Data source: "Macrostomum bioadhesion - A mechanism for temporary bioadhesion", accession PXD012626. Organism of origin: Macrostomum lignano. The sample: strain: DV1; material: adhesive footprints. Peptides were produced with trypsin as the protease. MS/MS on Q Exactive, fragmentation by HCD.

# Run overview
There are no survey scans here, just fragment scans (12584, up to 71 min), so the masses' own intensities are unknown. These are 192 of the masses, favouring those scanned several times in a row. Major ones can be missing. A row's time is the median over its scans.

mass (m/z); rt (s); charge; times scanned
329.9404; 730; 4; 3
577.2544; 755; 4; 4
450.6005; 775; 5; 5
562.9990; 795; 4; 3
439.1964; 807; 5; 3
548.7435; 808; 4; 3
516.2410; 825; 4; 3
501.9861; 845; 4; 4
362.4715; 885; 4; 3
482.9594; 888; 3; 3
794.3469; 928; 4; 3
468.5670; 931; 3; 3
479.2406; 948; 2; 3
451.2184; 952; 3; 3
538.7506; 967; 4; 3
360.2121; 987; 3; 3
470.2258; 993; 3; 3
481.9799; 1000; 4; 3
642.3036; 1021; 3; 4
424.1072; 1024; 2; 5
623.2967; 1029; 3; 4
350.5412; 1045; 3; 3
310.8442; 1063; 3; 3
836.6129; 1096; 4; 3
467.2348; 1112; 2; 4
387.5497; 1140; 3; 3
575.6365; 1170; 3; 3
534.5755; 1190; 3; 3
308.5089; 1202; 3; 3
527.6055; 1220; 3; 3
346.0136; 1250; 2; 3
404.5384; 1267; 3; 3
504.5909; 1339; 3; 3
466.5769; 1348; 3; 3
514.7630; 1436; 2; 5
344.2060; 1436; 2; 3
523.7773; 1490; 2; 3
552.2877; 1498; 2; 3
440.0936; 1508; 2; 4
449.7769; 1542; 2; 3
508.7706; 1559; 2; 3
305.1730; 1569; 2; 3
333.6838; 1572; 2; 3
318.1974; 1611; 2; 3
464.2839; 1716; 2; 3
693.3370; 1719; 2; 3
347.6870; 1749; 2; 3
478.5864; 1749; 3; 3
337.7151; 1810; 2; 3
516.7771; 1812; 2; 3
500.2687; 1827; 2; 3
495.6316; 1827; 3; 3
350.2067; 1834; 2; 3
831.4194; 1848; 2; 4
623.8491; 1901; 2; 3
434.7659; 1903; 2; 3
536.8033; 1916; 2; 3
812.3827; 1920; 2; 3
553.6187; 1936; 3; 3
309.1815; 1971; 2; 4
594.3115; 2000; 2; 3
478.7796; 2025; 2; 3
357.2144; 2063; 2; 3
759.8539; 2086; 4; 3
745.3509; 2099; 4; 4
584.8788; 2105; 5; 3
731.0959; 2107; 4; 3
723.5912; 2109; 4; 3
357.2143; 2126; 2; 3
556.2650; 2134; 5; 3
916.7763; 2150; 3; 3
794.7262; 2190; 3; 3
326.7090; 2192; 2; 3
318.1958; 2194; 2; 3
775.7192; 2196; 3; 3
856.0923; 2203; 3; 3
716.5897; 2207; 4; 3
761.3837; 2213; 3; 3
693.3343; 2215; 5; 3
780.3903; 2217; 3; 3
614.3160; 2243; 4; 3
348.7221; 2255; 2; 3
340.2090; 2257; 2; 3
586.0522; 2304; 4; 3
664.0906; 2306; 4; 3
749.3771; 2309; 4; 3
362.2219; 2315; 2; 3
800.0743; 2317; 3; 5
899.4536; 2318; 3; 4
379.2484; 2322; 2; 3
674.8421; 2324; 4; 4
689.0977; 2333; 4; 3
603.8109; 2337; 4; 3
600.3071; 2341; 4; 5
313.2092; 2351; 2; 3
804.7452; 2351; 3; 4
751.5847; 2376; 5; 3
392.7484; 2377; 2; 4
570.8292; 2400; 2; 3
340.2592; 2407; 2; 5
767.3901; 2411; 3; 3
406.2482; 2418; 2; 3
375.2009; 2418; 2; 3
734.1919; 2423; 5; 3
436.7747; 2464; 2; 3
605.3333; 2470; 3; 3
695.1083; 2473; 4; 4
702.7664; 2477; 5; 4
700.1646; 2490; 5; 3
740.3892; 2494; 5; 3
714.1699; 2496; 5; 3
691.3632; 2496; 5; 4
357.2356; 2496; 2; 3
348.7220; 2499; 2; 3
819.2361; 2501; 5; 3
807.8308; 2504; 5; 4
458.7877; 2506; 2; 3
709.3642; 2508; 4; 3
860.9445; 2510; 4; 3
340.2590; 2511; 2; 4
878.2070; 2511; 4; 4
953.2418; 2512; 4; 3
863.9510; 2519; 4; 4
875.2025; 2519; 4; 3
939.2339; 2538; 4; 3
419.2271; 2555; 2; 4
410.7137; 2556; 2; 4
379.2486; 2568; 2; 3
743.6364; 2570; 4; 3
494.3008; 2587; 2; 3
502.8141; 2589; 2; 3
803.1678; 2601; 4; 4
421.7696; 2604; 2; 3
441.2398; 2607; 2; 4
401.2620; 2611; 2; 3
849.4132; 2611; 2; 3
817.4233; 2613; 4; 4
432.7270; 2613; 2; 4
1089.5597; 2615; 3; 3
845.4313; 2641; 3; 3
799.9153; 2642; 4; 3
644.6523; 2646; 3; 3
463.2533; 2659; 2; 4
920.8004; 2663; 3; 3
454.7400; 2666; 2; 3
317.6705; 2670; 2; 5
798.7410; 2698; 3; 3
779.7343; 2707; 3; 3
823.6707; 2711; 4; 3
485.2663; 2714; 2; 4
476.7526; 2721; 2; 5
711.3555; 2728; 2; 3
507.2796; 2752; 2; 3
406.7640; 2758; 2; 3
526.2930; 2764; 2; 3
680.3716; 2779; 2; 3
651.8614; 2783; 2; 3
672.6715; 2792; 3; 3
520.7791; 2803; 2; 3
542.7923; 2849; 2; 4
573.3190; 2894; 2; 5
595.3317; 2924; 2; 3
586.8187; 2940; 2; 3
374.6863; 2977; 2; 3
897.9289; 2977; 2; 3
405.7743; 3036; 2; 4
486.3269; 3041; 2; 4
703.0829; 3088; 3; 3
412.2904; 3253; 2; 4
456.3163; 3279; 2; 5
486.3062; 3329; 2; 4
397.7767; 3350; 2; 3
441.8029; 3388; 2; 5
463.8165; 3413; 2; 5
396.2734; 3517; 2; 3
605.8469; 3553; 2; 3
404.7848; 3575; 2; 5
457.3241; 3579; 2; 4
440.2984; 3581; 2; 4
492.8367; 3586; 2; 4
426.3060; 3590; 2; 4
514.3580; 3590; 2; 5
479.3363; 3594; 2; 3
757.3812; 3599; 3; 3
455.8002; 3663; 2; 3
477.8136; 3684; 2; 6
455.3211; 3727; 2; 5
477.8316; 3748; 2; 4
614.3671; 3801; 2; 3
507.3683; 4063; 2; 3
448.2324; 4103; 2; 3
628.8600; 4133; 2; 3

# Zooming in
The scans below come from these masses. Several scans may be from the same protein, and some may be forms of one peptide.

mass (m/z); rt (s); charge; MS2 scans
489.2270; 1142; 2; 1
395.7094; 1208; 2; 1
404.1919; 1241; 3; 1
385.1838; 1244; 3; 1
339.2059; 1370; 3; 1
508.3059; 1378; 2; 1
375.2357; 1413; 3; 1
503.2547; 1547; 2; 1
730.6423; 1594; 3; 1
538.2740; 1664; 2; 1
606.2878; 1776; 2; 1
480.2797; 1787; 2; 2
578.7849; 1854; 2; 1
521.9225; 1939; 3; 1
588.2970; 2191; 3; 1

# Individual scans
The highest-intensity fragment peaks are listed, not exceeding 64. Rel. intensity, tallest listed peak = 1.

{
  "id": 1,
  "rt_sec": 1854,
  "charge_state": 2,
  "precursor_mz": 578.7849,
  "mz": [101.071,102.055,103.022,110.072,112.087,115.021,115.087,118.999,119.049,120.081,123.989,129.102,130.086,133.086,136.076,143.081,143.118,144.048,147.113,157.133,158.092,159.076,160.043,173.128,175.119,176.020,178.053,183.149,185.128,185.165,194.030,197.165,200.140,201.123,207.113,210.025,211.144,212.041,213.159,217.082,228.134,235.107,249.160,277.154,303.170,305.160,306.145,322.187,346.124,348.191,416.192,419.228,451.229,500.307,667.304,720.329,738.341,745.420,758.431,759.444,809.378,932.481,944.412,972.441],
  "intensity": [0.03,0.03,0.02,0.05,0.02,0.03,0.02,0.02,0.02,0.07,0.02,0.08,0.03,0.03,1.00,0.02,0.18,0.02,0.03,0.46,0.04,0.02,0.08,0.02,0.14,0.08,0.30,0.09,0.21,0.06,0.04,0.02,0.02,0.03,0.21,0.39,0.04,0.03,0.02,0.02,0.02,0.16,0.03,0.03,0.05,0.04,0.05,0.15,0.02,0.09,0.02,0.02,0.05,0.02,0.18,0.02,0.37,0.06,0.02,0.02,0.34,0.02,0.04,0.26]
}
Possible identities: {"ALYAASEEFR": "near certain, 99%"}
Peak assignments:
136.076 → imm Y
157.133 → a2
738.341 → y6
809.378 → y7
972.441 → y8
185.128 → b2
207.113 → YA-CO internal
667.304 → y5
235.107 → YA internal
322.187 → y2
175.119 → y1
348.191 → b3
120.081 → imm F
451.229 → y3
306.145 → YAA internal
158.092 → y1-NH3
305.160 → y2-NH3
249.160 → LY-CO internal
277.154 → LY internal
102.055 → imm E
159.076 → AS internal
115.087 → AA-CO internal
217.082 → SE internal
112.087 → imm R-NH3
346.124 → SEE internal
419.228 → b4
143.081 → AA internal
720.329 → y6-H2O

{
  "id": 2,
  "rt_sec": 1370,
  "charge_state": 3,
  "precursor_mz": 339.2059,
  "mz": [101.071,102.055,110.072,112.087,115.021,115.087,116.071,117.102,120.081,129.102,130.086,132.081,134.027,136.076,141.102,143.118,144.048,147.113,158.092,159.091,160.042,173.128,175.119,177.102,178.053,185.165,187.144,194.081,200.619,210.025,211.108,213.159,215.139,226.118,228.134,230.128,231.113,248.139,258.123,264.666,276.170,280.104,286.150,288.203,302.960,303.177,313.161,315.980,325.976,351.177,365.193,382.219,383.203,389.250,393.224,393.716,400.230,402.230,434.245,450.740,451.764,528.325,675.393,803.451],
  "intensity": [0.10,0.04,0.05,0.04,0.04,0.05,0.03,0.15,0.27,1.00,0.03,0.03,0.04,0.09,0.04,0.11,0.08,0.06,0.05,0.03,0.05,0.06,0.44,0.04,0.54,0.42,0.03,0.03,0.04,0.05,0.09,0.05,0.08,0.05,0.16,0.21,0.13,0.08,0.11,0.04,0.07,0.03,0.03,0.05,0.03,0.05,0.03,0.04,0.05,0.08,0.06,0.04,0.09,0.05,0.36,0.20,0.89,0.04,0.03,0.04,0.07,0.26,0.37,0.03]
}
Possible identities: {"IVQFKPQR": "near certain, 99%"}
Peak assignments:
400.230 → y3
175.119 → y1
185.165 → a2
675.393 → y5
120.081 → imm F
528.325 → y4
393.716 → y6-NH3++
228.134 → VQ internal
101.071 → imm Q
383.203 → y3-NH3
451.764 → y7++
276.170 → FK internal
213.159 → b2
226.118 → PQ internal
303.177 → y2
158.092 → y1-NH3
112.087 → imm R-NH3
382.219 → y3-H2O
200.619 → y3++
402.230 → y6++
264.666 → y4++
803.451 → y6
286.150 → y2-NH3

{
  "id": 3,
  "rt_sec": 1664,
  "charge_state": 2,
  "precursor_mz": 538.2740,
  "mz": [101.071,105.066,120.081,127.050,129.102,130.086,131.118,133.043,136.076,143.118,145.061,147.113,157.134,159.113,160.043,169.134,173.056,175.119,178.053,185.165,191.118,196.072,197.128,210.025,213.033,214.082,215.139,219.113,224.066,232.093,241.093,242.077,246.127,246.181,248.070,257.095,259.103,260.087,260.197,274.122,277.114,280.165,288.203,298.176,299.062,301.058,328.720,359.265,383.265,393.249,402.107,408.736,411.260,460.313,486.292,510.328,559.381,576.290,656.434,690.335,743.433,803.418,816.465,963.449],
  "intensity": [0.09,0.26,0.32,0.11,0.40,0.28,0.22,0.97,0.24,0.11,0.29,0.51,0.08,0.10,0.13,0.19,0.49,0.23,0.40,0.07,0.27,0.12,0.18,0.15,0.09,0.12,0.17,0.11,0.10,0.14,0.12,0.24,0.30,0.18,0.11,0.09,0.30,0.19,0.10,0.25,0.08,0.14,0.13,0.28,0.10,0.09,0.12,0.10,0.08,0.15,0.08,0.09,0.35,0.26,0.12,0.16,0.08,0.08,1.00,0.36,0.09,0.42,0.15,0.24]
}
Possible identities: {"DGSC[Carbamidomethyl]PVTLVK": "near certain, 99%"}
Peak assignments:
656.434 → y6
133.043 → imm C(cam)
147.113 → y1
173.056 → b2
129.102 → y1-H2O
411.260 → PVTL internal
145.061 → a2
298.176 → PVT internal
130.086 → y1-NH3
460.313 → y4
242.077 → b3-H2O
260.087 → b3
246.181 → y2
510.328 → PVTLV internal
816.465 → y7
232.093 → a3
280.165 → PVT-H2O internal
328.720 → y6++
359.265 → y3
408.736 → y7++
559.381 → y5
402.107 → b4-H2O

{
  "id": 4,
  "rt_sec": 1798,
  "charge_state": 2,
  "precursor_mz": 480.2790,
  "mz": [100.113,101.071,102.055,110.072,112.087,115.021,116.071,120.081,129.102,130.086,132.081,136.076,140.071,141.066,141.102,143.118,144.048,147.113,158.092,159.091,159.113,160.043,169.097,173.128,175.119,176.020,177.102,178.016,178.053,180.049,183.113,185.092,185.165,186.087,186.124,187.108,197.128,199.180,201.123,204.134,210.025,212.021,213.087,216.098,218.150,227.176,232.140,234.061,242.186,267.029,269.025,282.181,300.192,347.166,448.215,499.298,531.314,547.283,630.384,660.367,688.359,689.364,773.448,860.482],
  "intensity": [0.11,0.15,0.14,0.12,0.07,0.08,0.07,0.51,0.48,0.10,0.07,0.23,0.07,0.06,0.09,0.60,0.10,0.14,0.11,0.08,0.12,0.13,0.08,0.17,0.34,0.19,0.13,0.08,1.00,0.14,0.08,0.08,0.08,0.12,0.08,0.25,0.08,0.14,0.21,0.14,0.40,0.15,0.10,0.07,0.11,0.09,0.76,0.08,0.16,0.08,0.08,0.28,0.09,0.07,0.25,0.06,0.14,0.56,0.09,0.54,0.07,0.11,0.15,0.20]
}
Possible identities: {"VSILVTDGR": "near certain, 99%"}
Peak assignments:
232.140 → y2
547.283 → y5
660.367 → y6
175.119 → y1
282.181 → b3-H2O
187.108 → b2
448.215 → y4
860.482 → y8
773.448 → y7
159.113 → a2
158.092 → y1-NH3
300.192 → b3
169.097 → b2-H2O
347.166 → y3
112.087 → imm R-NH3
216.098 → y4-NH3++

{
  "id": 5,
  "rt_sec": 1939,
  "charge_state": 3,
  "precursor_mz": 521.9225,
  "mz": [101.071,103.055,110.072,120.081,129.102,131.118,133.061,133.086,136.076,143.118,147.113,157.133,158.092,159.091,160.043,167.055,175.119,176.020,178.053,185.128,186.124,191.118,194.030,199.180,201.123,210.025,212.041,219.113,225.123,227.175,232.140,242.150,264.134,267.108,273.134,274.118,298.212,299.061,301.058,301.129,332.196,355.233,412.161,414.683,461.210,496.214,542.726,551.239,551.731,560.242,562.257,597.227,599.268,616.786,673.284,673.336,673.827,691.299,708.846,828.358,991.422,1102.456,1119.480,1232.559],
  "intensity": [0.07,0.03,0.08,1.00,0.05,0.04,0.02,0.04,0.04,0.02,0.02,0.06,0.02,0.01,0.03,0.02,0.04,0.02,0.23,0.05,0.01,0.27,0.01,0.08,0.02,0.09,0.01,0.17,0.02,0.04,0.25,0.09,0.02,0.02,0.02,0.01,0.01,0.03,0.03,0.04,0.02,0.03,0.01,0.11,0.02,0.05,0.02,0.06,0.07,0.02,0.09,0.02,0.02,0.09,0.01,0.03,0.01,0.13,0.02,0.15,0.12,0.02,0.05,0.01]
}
Possible identities: {"FAILQYHETNDGR": "near certain, 99%"}
Peak assignments:
120.081 → imm F
191.118 → a2
232.140 → y2
219.113 → b2
828.358 → y7
691.299 → y6
991.422 → y8
414.683 → y7++
562.257 → y5
242.150 → LQ internal
616.786 → y10++
110.072 → imm H
199.180 → IL-CO internal
101.071 → imm Q
551.731 → y9-NH3++
551.239 → y9-H2O++
157.133 → AI-CO internal
185.128 → AI internal
496.214 → y8++
1119.480 → y9
136.076 → imm Y
227.175 → IL internal
175.119 → y1
301.129 → YH internal
355.233 → ILQ internal
708.846 → y12++
158.092 → y1-NH3
267.108 → HE internal
560.242 → y9++
461.210 → y4
1102.456 → y9-NH3
332.196 → b3
273.134 → YH-CO internal
1232.559 → y10
673.284 → y6-H2O
298.212 → AIL internal

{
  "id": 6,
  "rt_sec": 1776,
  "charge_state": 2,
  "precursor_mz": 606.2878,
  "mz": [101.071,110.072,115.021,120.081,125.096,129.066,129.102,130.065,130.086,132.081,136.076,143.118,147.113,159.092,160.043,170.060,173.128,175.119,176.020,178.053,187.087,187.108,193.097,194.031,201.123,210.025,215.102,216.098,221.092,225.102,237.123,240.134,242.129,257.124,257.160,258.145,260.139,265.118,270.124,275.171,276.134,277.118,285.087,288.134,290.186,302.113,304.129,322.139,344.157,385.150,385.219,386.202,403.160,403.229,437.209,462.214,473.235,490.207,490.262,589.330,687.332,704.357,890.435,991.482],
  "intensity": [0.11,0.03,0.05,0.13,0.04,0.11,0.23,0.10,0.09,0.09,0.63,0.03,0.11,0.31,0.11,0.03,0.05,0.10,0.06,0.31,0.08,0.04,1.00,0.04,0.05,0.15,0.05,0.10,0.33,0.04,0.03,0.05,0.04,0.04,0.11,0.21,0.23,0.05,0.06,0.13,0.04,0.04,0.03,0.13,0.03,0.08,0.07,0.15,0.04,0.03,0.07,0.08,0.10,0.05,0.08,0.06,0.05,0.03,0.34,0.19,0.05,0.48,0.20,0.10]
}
Possible identities: {"GYTWDVSQQK": "near certain, 99%"}
Peak assignments:
193.097 → a2
136.076 → imm Y
704.357 → y6
490.262 → y4
221.092 → b2
159.092 → imm W
129.102 → y1-H2O
260.139 → TW-CO internal
258.145 → y2-NH3
890.435 → y7
589.330 → y5
322.139 → b3
275.171 → y2
288.134 → TW internal
147.113 → y1
101.071 → imm Q
257.160 → y2-H2O
991.482 → y8
216.098 → SQ internal
403.160 → TWD internal
130.086 → y1-NH3
302.113 → WD internal
437.209 → y7-NH3++
386.202 → y3-NH3
385.219 → y3-H2O
304.129 → b3-H2O
270.124 → TW-H2O internal
215.102 → DV internal
403.229 → y3
473.235 → y4-NH3
687.332 → y6-NH3
265.118 → YT internal
257.124 → QQ internal
344.157 → SQQ internal
187.108 → VS internal
385.150 → TWD-H2O internal
237.123 → YT-CO internal
490.207 → b4-H2O

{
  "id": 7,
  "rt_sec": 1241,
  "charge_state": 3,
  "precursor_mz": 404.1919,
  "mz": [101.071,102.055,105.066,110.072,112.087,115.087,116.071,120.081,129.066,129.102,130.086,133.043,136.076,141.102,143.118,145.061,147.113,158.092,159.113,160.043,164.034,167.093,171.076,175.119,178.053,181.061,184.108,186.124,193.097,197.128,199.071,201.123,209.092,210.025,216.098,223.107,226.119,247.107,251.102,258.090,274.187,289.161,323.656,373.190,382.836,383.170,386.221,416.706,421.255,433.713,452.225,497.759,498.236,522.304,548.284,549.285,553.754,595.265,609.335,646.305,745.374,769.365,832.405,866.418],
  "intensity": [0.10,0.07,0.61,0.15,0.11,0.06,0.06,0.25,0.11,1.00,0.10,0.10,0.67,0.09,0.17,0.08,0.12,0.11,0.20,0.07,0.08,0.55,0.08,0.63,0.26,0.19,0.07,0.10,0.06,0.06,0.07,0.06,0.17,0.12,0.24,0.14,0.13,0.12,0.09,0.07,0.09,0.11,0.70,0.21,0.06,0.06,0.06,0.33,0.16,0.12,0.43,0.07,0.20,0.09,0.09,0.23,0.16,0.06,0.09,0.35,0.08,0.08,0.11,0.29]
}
Possible identities: {"SQYSVH[Carbamidomethyl]YNR": "very likely, 90%"}
Peak assignments:
323.656 → y4++
136.076 → imm Y
175.119 → y1
452.225 → y3
646.305 → y4
416.706 → y6++
216.098 → b2
373.190 → y5++
498.236 → y7++
553.754 → y8-NH3++
110.072 → imm H
112.087 → imm R-NH3
832.405 → y6
158.092 → y1-NH3
289.161 → y2
101.071 → imm Q
745.374 → y5
199.071 → b2-NH3

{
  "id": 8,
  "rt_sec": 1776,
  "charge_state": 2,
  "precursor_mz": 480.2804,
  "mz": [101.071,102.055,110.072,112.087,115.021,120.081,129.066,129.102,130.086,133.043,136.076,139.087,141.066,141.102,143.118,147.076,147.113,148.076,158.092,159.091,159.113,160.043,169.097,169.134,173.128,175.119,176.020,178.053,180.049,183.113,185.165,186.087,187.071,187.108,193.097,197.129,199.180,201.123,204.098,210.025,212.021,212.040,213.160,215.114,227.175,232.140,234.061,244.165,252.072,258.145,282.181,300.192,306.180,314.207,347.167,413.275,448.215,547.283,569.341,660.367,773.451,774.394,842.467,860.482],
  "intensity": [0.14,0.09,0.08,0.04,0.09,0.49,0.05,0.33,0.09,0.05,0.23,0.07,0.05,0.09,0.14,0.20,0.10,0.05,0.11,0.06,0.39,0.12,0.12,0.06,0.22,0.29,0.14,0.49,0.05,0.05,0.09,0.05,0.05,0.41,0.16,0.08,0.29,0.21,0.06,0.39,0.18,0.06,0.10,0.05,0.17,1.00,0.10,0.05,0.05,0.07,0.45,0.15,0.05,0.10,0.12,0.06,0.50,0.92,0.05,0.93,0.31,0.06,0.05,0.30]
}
The same precursor as scan 4 and at about the same time. Shared peaks include that scan's y1, y2, y3, y4, y5, y6, y7 and y8.
Possible identities: {"VSILVTDGR": "near certain, 99%"}
Peak assignments:
232.140 → y2
660.367 → y6
547.283 → y5
448.215 → y4
282.181 → b3-H2O
187.108 → b2
159.113 → a2
773.451 → y7
860.482 → y8
175.119 → y1
199.180 → IL-CO internal
173.128 → SI-CO internal
201.123 → SI internal
227.175 → IL internal
300.192 → b3
347.167 → y3
169.097 → b2-H2O
158.092 → y1-NH3
213.160 → LV internal
314.207 → SIL internal
185.165 → LV-CO internal
413.275 → b4
215.114 → y2-NH3
842.467 → y8-H2O
183.113 → SI-H2O internal
112.087 → imm R-NH3

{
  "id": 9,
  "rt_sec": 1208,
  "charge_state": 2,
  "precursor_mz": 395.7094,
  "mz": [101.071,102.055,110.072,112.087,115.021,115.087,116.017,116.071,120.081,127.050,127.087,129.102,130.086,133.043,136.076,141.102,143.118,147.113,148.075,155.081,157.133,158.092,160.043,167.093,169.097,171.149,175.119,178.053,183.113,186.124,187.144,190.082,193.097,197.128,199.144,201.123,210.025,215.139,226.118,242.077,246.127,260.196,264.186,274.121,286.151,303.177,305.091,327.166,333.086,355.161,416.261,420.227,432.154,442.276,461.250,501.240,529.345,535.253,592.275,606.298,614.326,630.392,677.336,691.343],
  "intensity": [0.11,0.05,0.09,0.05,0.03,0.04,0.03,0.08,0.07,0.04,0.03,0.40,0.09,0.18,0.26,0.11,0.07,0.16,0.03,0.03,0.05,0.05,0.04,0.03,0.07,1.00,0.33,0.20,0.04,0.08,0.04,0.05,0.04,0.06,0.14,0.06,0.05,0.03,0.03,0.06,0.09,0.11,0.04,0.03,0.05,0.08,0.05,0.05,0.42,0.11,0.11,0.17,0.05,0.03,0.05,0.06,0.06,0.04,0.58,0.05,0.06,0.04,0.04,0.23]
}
Possible identities: {"VVGDC[Carbamidomethyl]IK": "near certain, 99%"}
Peak assignments:
171.149 → a2
592.275 → y5
333.086 → GDC[Carbamidomethyl] internal
129.102 → y1-H2O
691.343 → y6
133.043 → imm C(cam)
420.227 → y3
147.113 → y1
199.144 → b2
260.196 → y2
130.086 → y1-NH3
432.154 → VGDC[Carbamidomethyl] internal
535.253 → y4

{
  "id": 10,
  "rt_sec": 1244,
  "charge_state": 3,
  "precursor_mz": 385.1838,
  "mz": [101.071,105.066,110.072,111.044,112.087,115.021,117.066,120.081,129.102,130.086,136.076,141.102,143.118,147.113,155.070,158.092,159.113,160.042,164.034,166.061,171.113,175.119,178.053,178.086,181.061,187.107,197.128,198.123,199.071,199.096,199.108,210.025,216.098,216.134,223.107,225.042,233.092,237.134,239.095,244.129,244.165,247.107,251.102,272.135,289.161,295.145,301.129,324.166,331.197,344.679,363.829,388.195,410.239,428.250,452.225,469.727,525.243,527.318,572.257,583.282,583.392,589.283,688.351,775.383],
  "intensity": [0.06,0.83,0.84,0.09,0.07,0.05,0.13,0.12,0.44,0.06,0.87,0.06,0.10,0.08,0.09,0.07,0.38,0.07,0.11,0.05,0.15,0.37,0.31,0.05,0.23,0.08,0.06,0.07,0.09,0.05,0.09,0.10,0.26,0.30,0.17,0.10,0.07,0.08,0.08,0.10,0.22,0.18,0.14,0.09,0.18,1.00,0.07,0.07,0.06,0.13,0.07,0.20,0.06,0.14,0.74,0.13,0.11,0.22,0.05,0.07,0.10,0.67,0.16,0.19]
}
Against scan 7, the neutral mass is about 57.02 Da lighter. Recurring here: that scan's b2, y1, y2 and y3. Shifted by that mass, divided by the ion's charge: that scan's y4 to 589.283, y4++ to 295.145, y5 to 688.351, y5++ to 344.679, y6 to 775.383.
Possible identities: {"SQYSVHYNR": "near certain, 99%"}
Peak assignments:
295.145 → y4++
136.076 → imm Y
110.072 → imm H
452.225 → y3
589.283 → y4
159.113 → SV-CO internal
175.119 → y1
216.098 → b2
388.195 → y6++
775.383 → y6
289.161 → y2
223.107 → YS-CO internal
688.351 → y5
251.102 → YS internal
469.727 → y7++
344.679 → y5++
525.243 → y8-NH3++
199.071 → b2-NH3
272.135 → y2-NH3
237.134 → VH internal
187.107 → SV internal
233.092 → YS-H2O internal
158.092 → y1-NH3
324.166 → SVH internal
112.087 → imm R-NH3
301.129 → HY internal
101.071 → imm Q
572.257 → y4-NH3

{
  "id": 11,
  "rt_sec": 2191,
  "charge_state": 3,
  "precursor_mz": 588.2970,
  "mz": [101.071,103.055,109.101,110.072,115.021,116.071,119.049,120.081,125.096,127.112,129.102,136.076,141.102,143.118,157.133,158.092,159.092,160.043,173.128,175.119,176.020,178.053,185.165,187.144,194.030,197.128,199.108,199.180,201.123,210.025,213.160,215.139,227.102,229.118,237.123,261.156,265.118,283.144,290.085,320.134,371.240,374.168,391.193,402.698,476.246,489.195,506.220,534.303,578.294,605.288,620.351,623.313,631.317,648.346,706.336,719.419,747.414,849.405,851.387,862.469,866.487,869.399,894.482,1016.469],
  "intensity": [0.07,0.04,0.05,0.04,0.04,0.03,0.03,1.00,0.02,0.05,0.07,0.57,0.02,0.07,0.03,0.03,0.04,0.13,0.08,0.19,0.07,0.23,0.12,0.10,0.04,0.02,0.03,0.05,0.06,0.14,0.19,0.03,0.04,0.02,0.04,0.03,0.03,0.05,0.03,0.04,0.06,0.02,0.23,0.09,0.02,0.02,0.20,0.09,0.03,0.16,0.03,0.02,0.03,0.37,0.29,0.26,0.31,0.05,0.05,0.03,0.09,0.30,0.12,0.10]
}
Possible identities: {"RLTYNVFYTVDSER": "near certain, 99%"}
Peak assignments:
120.081 → imm F
136.076 → imm Y
648.346 → b5
747.414 → b6
869.399 → y7
706.336 → y6
719.419 → a6
391.193 → y3
506.220 → y4
175.119 → y1
605.288 → y5
894.482 → b7
1016.469 → y8
187.144 → LT-CO internal
866.487 → a7
534.303 → b4
173.128 → TV-CO internal
371.240 → b3
201.123 → TV internal
851.387 → y7-H2O
237.123 → TY-CO internal
620.351 → a5
158.092 → y1-NH3
215.139 → LT internal
265.118 → TY internal
631.317 → b5-NH3
374.168 → y3-NH3
197.128 → LT-H2O internal
489.195 → y4-NH3

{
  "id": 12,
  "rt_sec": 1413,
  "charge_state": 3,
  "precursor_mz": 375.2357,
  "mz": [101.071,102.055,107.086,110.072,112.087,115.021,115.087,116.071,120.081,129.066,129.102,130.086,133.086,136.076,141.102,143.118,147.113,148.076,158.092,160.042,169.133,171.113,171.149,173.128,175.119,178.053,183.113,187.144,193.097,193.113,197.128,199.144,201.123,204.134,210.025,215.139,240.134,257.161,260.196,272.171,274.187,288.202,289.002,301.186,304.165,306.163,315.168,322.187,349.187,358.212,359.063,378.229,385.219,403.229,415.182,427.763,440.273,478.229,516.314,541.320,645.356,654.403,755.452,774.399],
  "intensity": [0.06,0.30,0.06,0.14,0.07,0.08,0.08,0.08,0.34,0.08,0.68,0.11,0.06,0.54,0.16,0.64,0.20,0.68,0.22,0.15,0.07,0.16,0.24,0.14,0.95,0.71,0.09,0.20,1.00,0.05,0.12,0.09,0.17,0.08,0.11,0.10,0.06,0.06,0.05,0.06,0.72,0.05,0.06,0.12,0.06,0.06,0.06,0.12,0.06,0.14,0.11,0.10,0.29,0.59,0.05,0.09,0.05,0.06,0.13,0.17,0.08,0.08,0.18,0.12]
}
Possible identities: {"GLVVTITHKR": "near certain, 99%"}
Peak assignments:
175.119 → y1
143.118 → a2
158.092 → y1-NH3
755.452 → y6
541.320 → y4
171.113 → b2
110.072 → imm H
378.229 → y6++
427.763 → y7++
654.403 → y5
112.087 → imm R-NH3
440.273 → y3

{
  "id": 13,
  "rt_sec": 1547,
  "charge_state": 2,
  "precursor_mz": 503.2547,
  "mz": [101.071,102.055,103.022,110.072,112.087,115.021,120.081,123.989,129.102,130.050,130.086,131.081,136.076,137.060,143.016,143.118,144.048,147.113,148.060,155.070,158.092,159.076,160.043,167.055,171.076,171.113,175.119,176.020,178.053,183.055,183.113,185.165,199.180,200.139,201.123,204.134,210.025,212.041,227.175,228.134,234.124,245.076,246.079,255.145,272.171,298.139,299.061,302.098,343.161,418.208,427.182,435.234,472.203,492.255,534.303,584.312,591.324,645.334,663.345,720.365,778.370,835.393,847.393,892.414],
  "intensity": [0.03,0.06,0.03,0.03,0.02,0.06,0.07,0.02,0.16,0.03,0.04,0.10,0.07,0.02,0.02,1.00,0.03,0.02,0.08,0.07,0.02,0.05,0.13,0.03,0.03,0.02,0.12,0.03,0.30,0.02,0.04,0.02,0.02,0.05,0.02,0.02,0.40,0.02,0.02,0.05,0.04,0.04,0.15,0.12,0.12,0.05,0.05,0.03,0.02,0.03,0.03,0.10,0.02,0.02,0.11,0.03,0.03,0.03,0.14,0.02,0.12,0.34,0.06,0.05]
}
Possible identities: {"[Carbamidomethyl]-LGDEVYPR": "likely, 70%"}
Peak assignments:
143.118 → a1
835.393 → y7
663.345 → y5
272.171 → y2
175.119 → y1
778.370 → y6
255.145 → y2-NH3
534.303 → y4
435.234 → y3
136.076 → imm Y
102.055 → imm E
200.139 → a2
228.134 → b2
245.076 → DE internal
645.334 → y5-H2O
302.098 → GDE internal
158.092 → y1-NH3
343.161 → b3
171.113 → b1
112.087 → imm R-NH3
472.203 → b4

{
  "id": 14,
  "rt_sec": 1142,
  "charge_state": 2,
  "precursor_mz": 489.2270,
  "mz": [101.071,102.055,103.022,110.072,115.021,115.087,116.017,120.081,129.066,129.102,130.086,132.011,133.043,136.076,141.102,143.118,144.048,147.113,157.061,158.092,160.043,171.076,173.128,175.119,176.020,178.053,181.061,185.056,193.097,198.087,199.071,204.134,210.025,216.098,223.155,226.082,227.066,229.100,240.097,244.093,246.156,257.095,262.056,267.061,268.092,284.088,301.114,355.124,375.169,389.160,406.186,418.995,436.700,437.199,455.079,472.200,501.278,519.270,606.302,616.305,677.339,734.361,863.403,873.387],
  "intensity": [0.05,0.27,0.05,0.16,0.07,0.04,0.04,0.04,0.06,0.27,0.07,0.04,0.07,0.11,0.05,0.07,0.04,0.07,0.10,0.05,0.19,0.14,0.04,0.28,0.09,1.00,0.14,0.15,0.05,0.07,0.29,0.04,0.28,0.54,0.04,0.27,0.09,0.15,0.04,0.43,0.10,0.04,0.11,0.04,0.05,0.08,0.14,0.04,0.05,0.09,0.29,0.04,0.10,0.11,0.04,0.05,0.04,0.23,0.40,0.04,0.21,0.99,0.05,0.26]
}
Possible identities: {"NEGASLC[Carbamidomethyl]AR": "near certain, 99%"}
Peak assignments:
734.361 → y7
216.098 → a2
244.093 → b2
606.302 → y5
406.186 → y3
175.119 → y1
102.055 → imm E
226.082 → b2-H2O
519.270 → y4
677.339 → y6
301.114 → b3
246.156 → y2
389.160 → y3-NH3
227.066 → b2-NH3
284.088 → b3-NH3
133.043 → imm C(cam)
129.066 → GA internal
101.071 → GA-CO internal
863.403 → y8
158.092 → y1-NH3
355.124 → b4-NH3

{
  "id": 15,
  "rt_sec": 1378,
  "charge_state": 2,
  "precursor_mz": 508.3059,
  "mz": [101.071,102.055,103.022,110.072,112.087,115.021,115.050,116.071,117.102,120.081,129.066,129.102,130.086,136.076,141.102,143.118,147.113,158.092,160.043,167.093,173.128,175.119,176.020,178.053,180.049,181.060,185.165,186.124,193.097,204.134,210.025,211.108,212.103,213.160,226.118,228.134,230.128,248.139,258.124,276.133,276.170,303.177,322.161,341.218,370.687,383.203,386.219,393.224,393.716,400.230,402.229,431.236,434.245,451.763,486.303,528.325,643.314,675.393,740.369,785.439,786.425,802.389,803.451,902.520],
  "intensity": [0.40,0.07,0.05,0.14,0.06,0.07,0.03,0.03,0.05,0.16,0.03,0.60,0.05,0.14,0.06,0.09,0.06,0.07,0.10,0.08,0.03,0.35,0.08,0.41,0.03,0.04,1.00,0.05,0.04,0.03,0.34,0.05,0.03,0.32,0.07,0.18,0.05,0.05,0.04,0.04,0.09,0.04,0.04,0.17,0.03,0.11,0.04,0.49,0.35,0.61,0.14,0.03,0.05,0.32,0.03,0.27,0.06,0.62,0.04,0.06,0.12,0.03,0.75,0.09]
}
Same neutral mass as scan 2, in a different charge state and at about the same time. The peaks in common include scan 2's y1, y2, y3, y4, y5, y6, y6++ and y7++.
Possible identities: {"IVQFKPQR": "near certain, 99%"}
Peak assignments:
185.165 → a2
803.451 → y6
675.393 → y5
400.230 → y3
101.071 → imm Q
175.119 → y1
393.716 → y6-NH3++
213.160 → b2
451.763 → y7++
528.325 → y4
228.134 → VQ internal
341.218 → b3
120.081 → imm F
402.229 → y6++
786.425 → y6-NH3
383.203 → y3-NH3
902.520 → y7
276.170 → FK internal
158.092 → y1-NH3
226.118 → PQ internal
112.087 → imm R-NH3
248.139 → QF-CO internal
276.133 → QF internal
303.177 → y2

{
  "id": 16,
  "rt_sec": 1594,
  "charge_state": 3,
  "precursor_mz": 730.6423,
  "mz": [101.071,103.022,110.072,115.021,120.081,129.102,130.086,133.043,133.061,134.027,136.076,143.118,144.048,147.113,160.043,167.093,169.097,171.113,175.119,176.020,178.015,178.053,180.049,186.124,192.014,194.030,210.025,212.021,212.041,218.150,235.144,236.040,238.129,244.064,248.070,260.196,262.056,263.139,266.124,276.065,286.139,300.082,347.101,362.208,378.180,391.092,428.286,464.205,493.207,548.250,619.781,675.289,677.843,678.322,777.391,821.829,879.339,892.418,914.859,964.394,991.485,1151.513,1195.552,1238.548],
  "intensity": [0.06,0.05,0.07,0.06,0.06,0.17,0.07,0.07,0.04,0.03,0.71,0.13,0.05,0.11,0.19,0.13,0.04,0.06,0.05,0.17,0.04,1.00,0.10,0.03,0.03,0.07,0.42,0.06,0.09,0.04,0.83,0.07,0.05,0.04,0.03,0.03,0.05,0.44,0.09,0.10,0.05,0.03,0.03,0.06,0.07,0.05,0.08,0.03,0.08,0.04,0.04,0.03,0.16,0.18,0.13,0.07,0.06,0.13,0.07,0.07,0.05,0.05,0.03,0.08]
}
Possible identities: {"YVVADC[Carbamidomethyl]DESC[Carbamidomethyl]VDVGKDC[Carbamidomethyl]AK": "near certain, 99%"}
Peak assignments:
235.144 → a2
136.076 → imm Y
263.139 → b2
678.322 → y6
129.102 → y1-H2O
892.418 → y8
777.391 → y7
143.118 → VA-CO internal
147.113 → y1
276.065 → DC[Carbamidomethyl] internal
1238.548 → y11
493.207 → y4
964.394 → y17++
378.180 → y3
821.829 → y14++
133.043 → imm C(cam)
914.859 → y16++
130.086 → y1-NH3
879.339 → y15++
171.113 → VA internal
362.208 → b3
286.139 → VAD internal
991.485 → y9
1151.513 → y10
391.092 → DC[Carbamidomethyl]D internal
218.150 → y2
619.781 → y11++
248.070 → SC[Carbamidomethyl] internal
675.289 → y12-H2O++
186.124 → GK internal
347.101 → ADC[Carbamidomethyl] internal

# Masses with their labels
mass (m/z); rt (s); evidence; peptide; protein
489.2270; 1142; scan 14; NEGASLC[Carbamidomethyl]AR; VWFA domain-containing protein (A0A1I8G8D6)
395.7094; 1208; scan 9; VVGDC[Carbamidomethyl]IK; VWFA domain-containing protein (A0A1I8G8D6)
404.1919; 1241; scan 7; SQYSVH[Carbamidomethyl]YNR; VWFA domain-containing protein (A0A1I8G8D6)
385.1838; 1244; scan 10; SQYSVHYNR; VWFA domain-containing protein (A0A1I8G8D6)
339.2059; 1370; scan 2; IVQFKPQR; VWFA domain-containing protein (A0A1I8G8D6)
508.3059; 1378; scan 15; IVQFKPQR; VWFA domain-containing protein (A0A1I8G8D6)
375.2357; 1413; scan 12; GLVVTITHKR; VWFA domain-containing protein (A0A1I8G8D6)
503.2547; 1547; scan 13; [Carbamidomethyl]-LGDEVYPR (uncertain); VWFA domain-containing protein (A0A1I8G8D6), if the peptide is right
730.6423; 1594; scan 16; YVVADC[Carbamidomethyl]DESC[Carbamidomethyl]VDVGKDC[Carbamidomethyl]AK; VWFA domain-containing protein (A0A1I8G8D6)
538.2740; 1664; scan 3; DGSC[Carbamidomethyl]PVTLVK; VWFA domain-containing protein (A0A1I8G8D6)
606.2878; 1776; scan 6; GYTWDVSQQK; VWFA domain-containing protein (A0A1I8G8D6)
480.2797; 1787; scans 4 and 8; VSILVTDGR; VWFA domain-containing protein (A0A1I8G8D6)
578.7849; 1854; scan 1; ALYAASEEFR; VWFA domain-containing protein (A0A1I8G8D6)
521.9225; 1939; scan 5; FAILQYHETNDGR; VWFA domain-containing protein (A0A1I8G8D6)
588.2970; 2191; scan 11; RLTYNVFYTVDSER; VWFA domain-containing protein (A0A1I8G8D6)

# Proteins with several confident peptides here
- Scans 1, 2, 3, 4, 5, 6, 7, 8, 9, 10, 11, 12, 14, 15 and 16: 12 peptides of VWFA domain-containing protein (A0A1I8G8D6). These scans cover residues 2954-2963, 3026-3033, 3096-3114, 3147-3159, 3168-3186, 3271-3277, 3292-3301, 3377-3390, 3436-3444, 3543-3552 and 3562-3570 of its 6131 residues. Scan 13 may belong here too.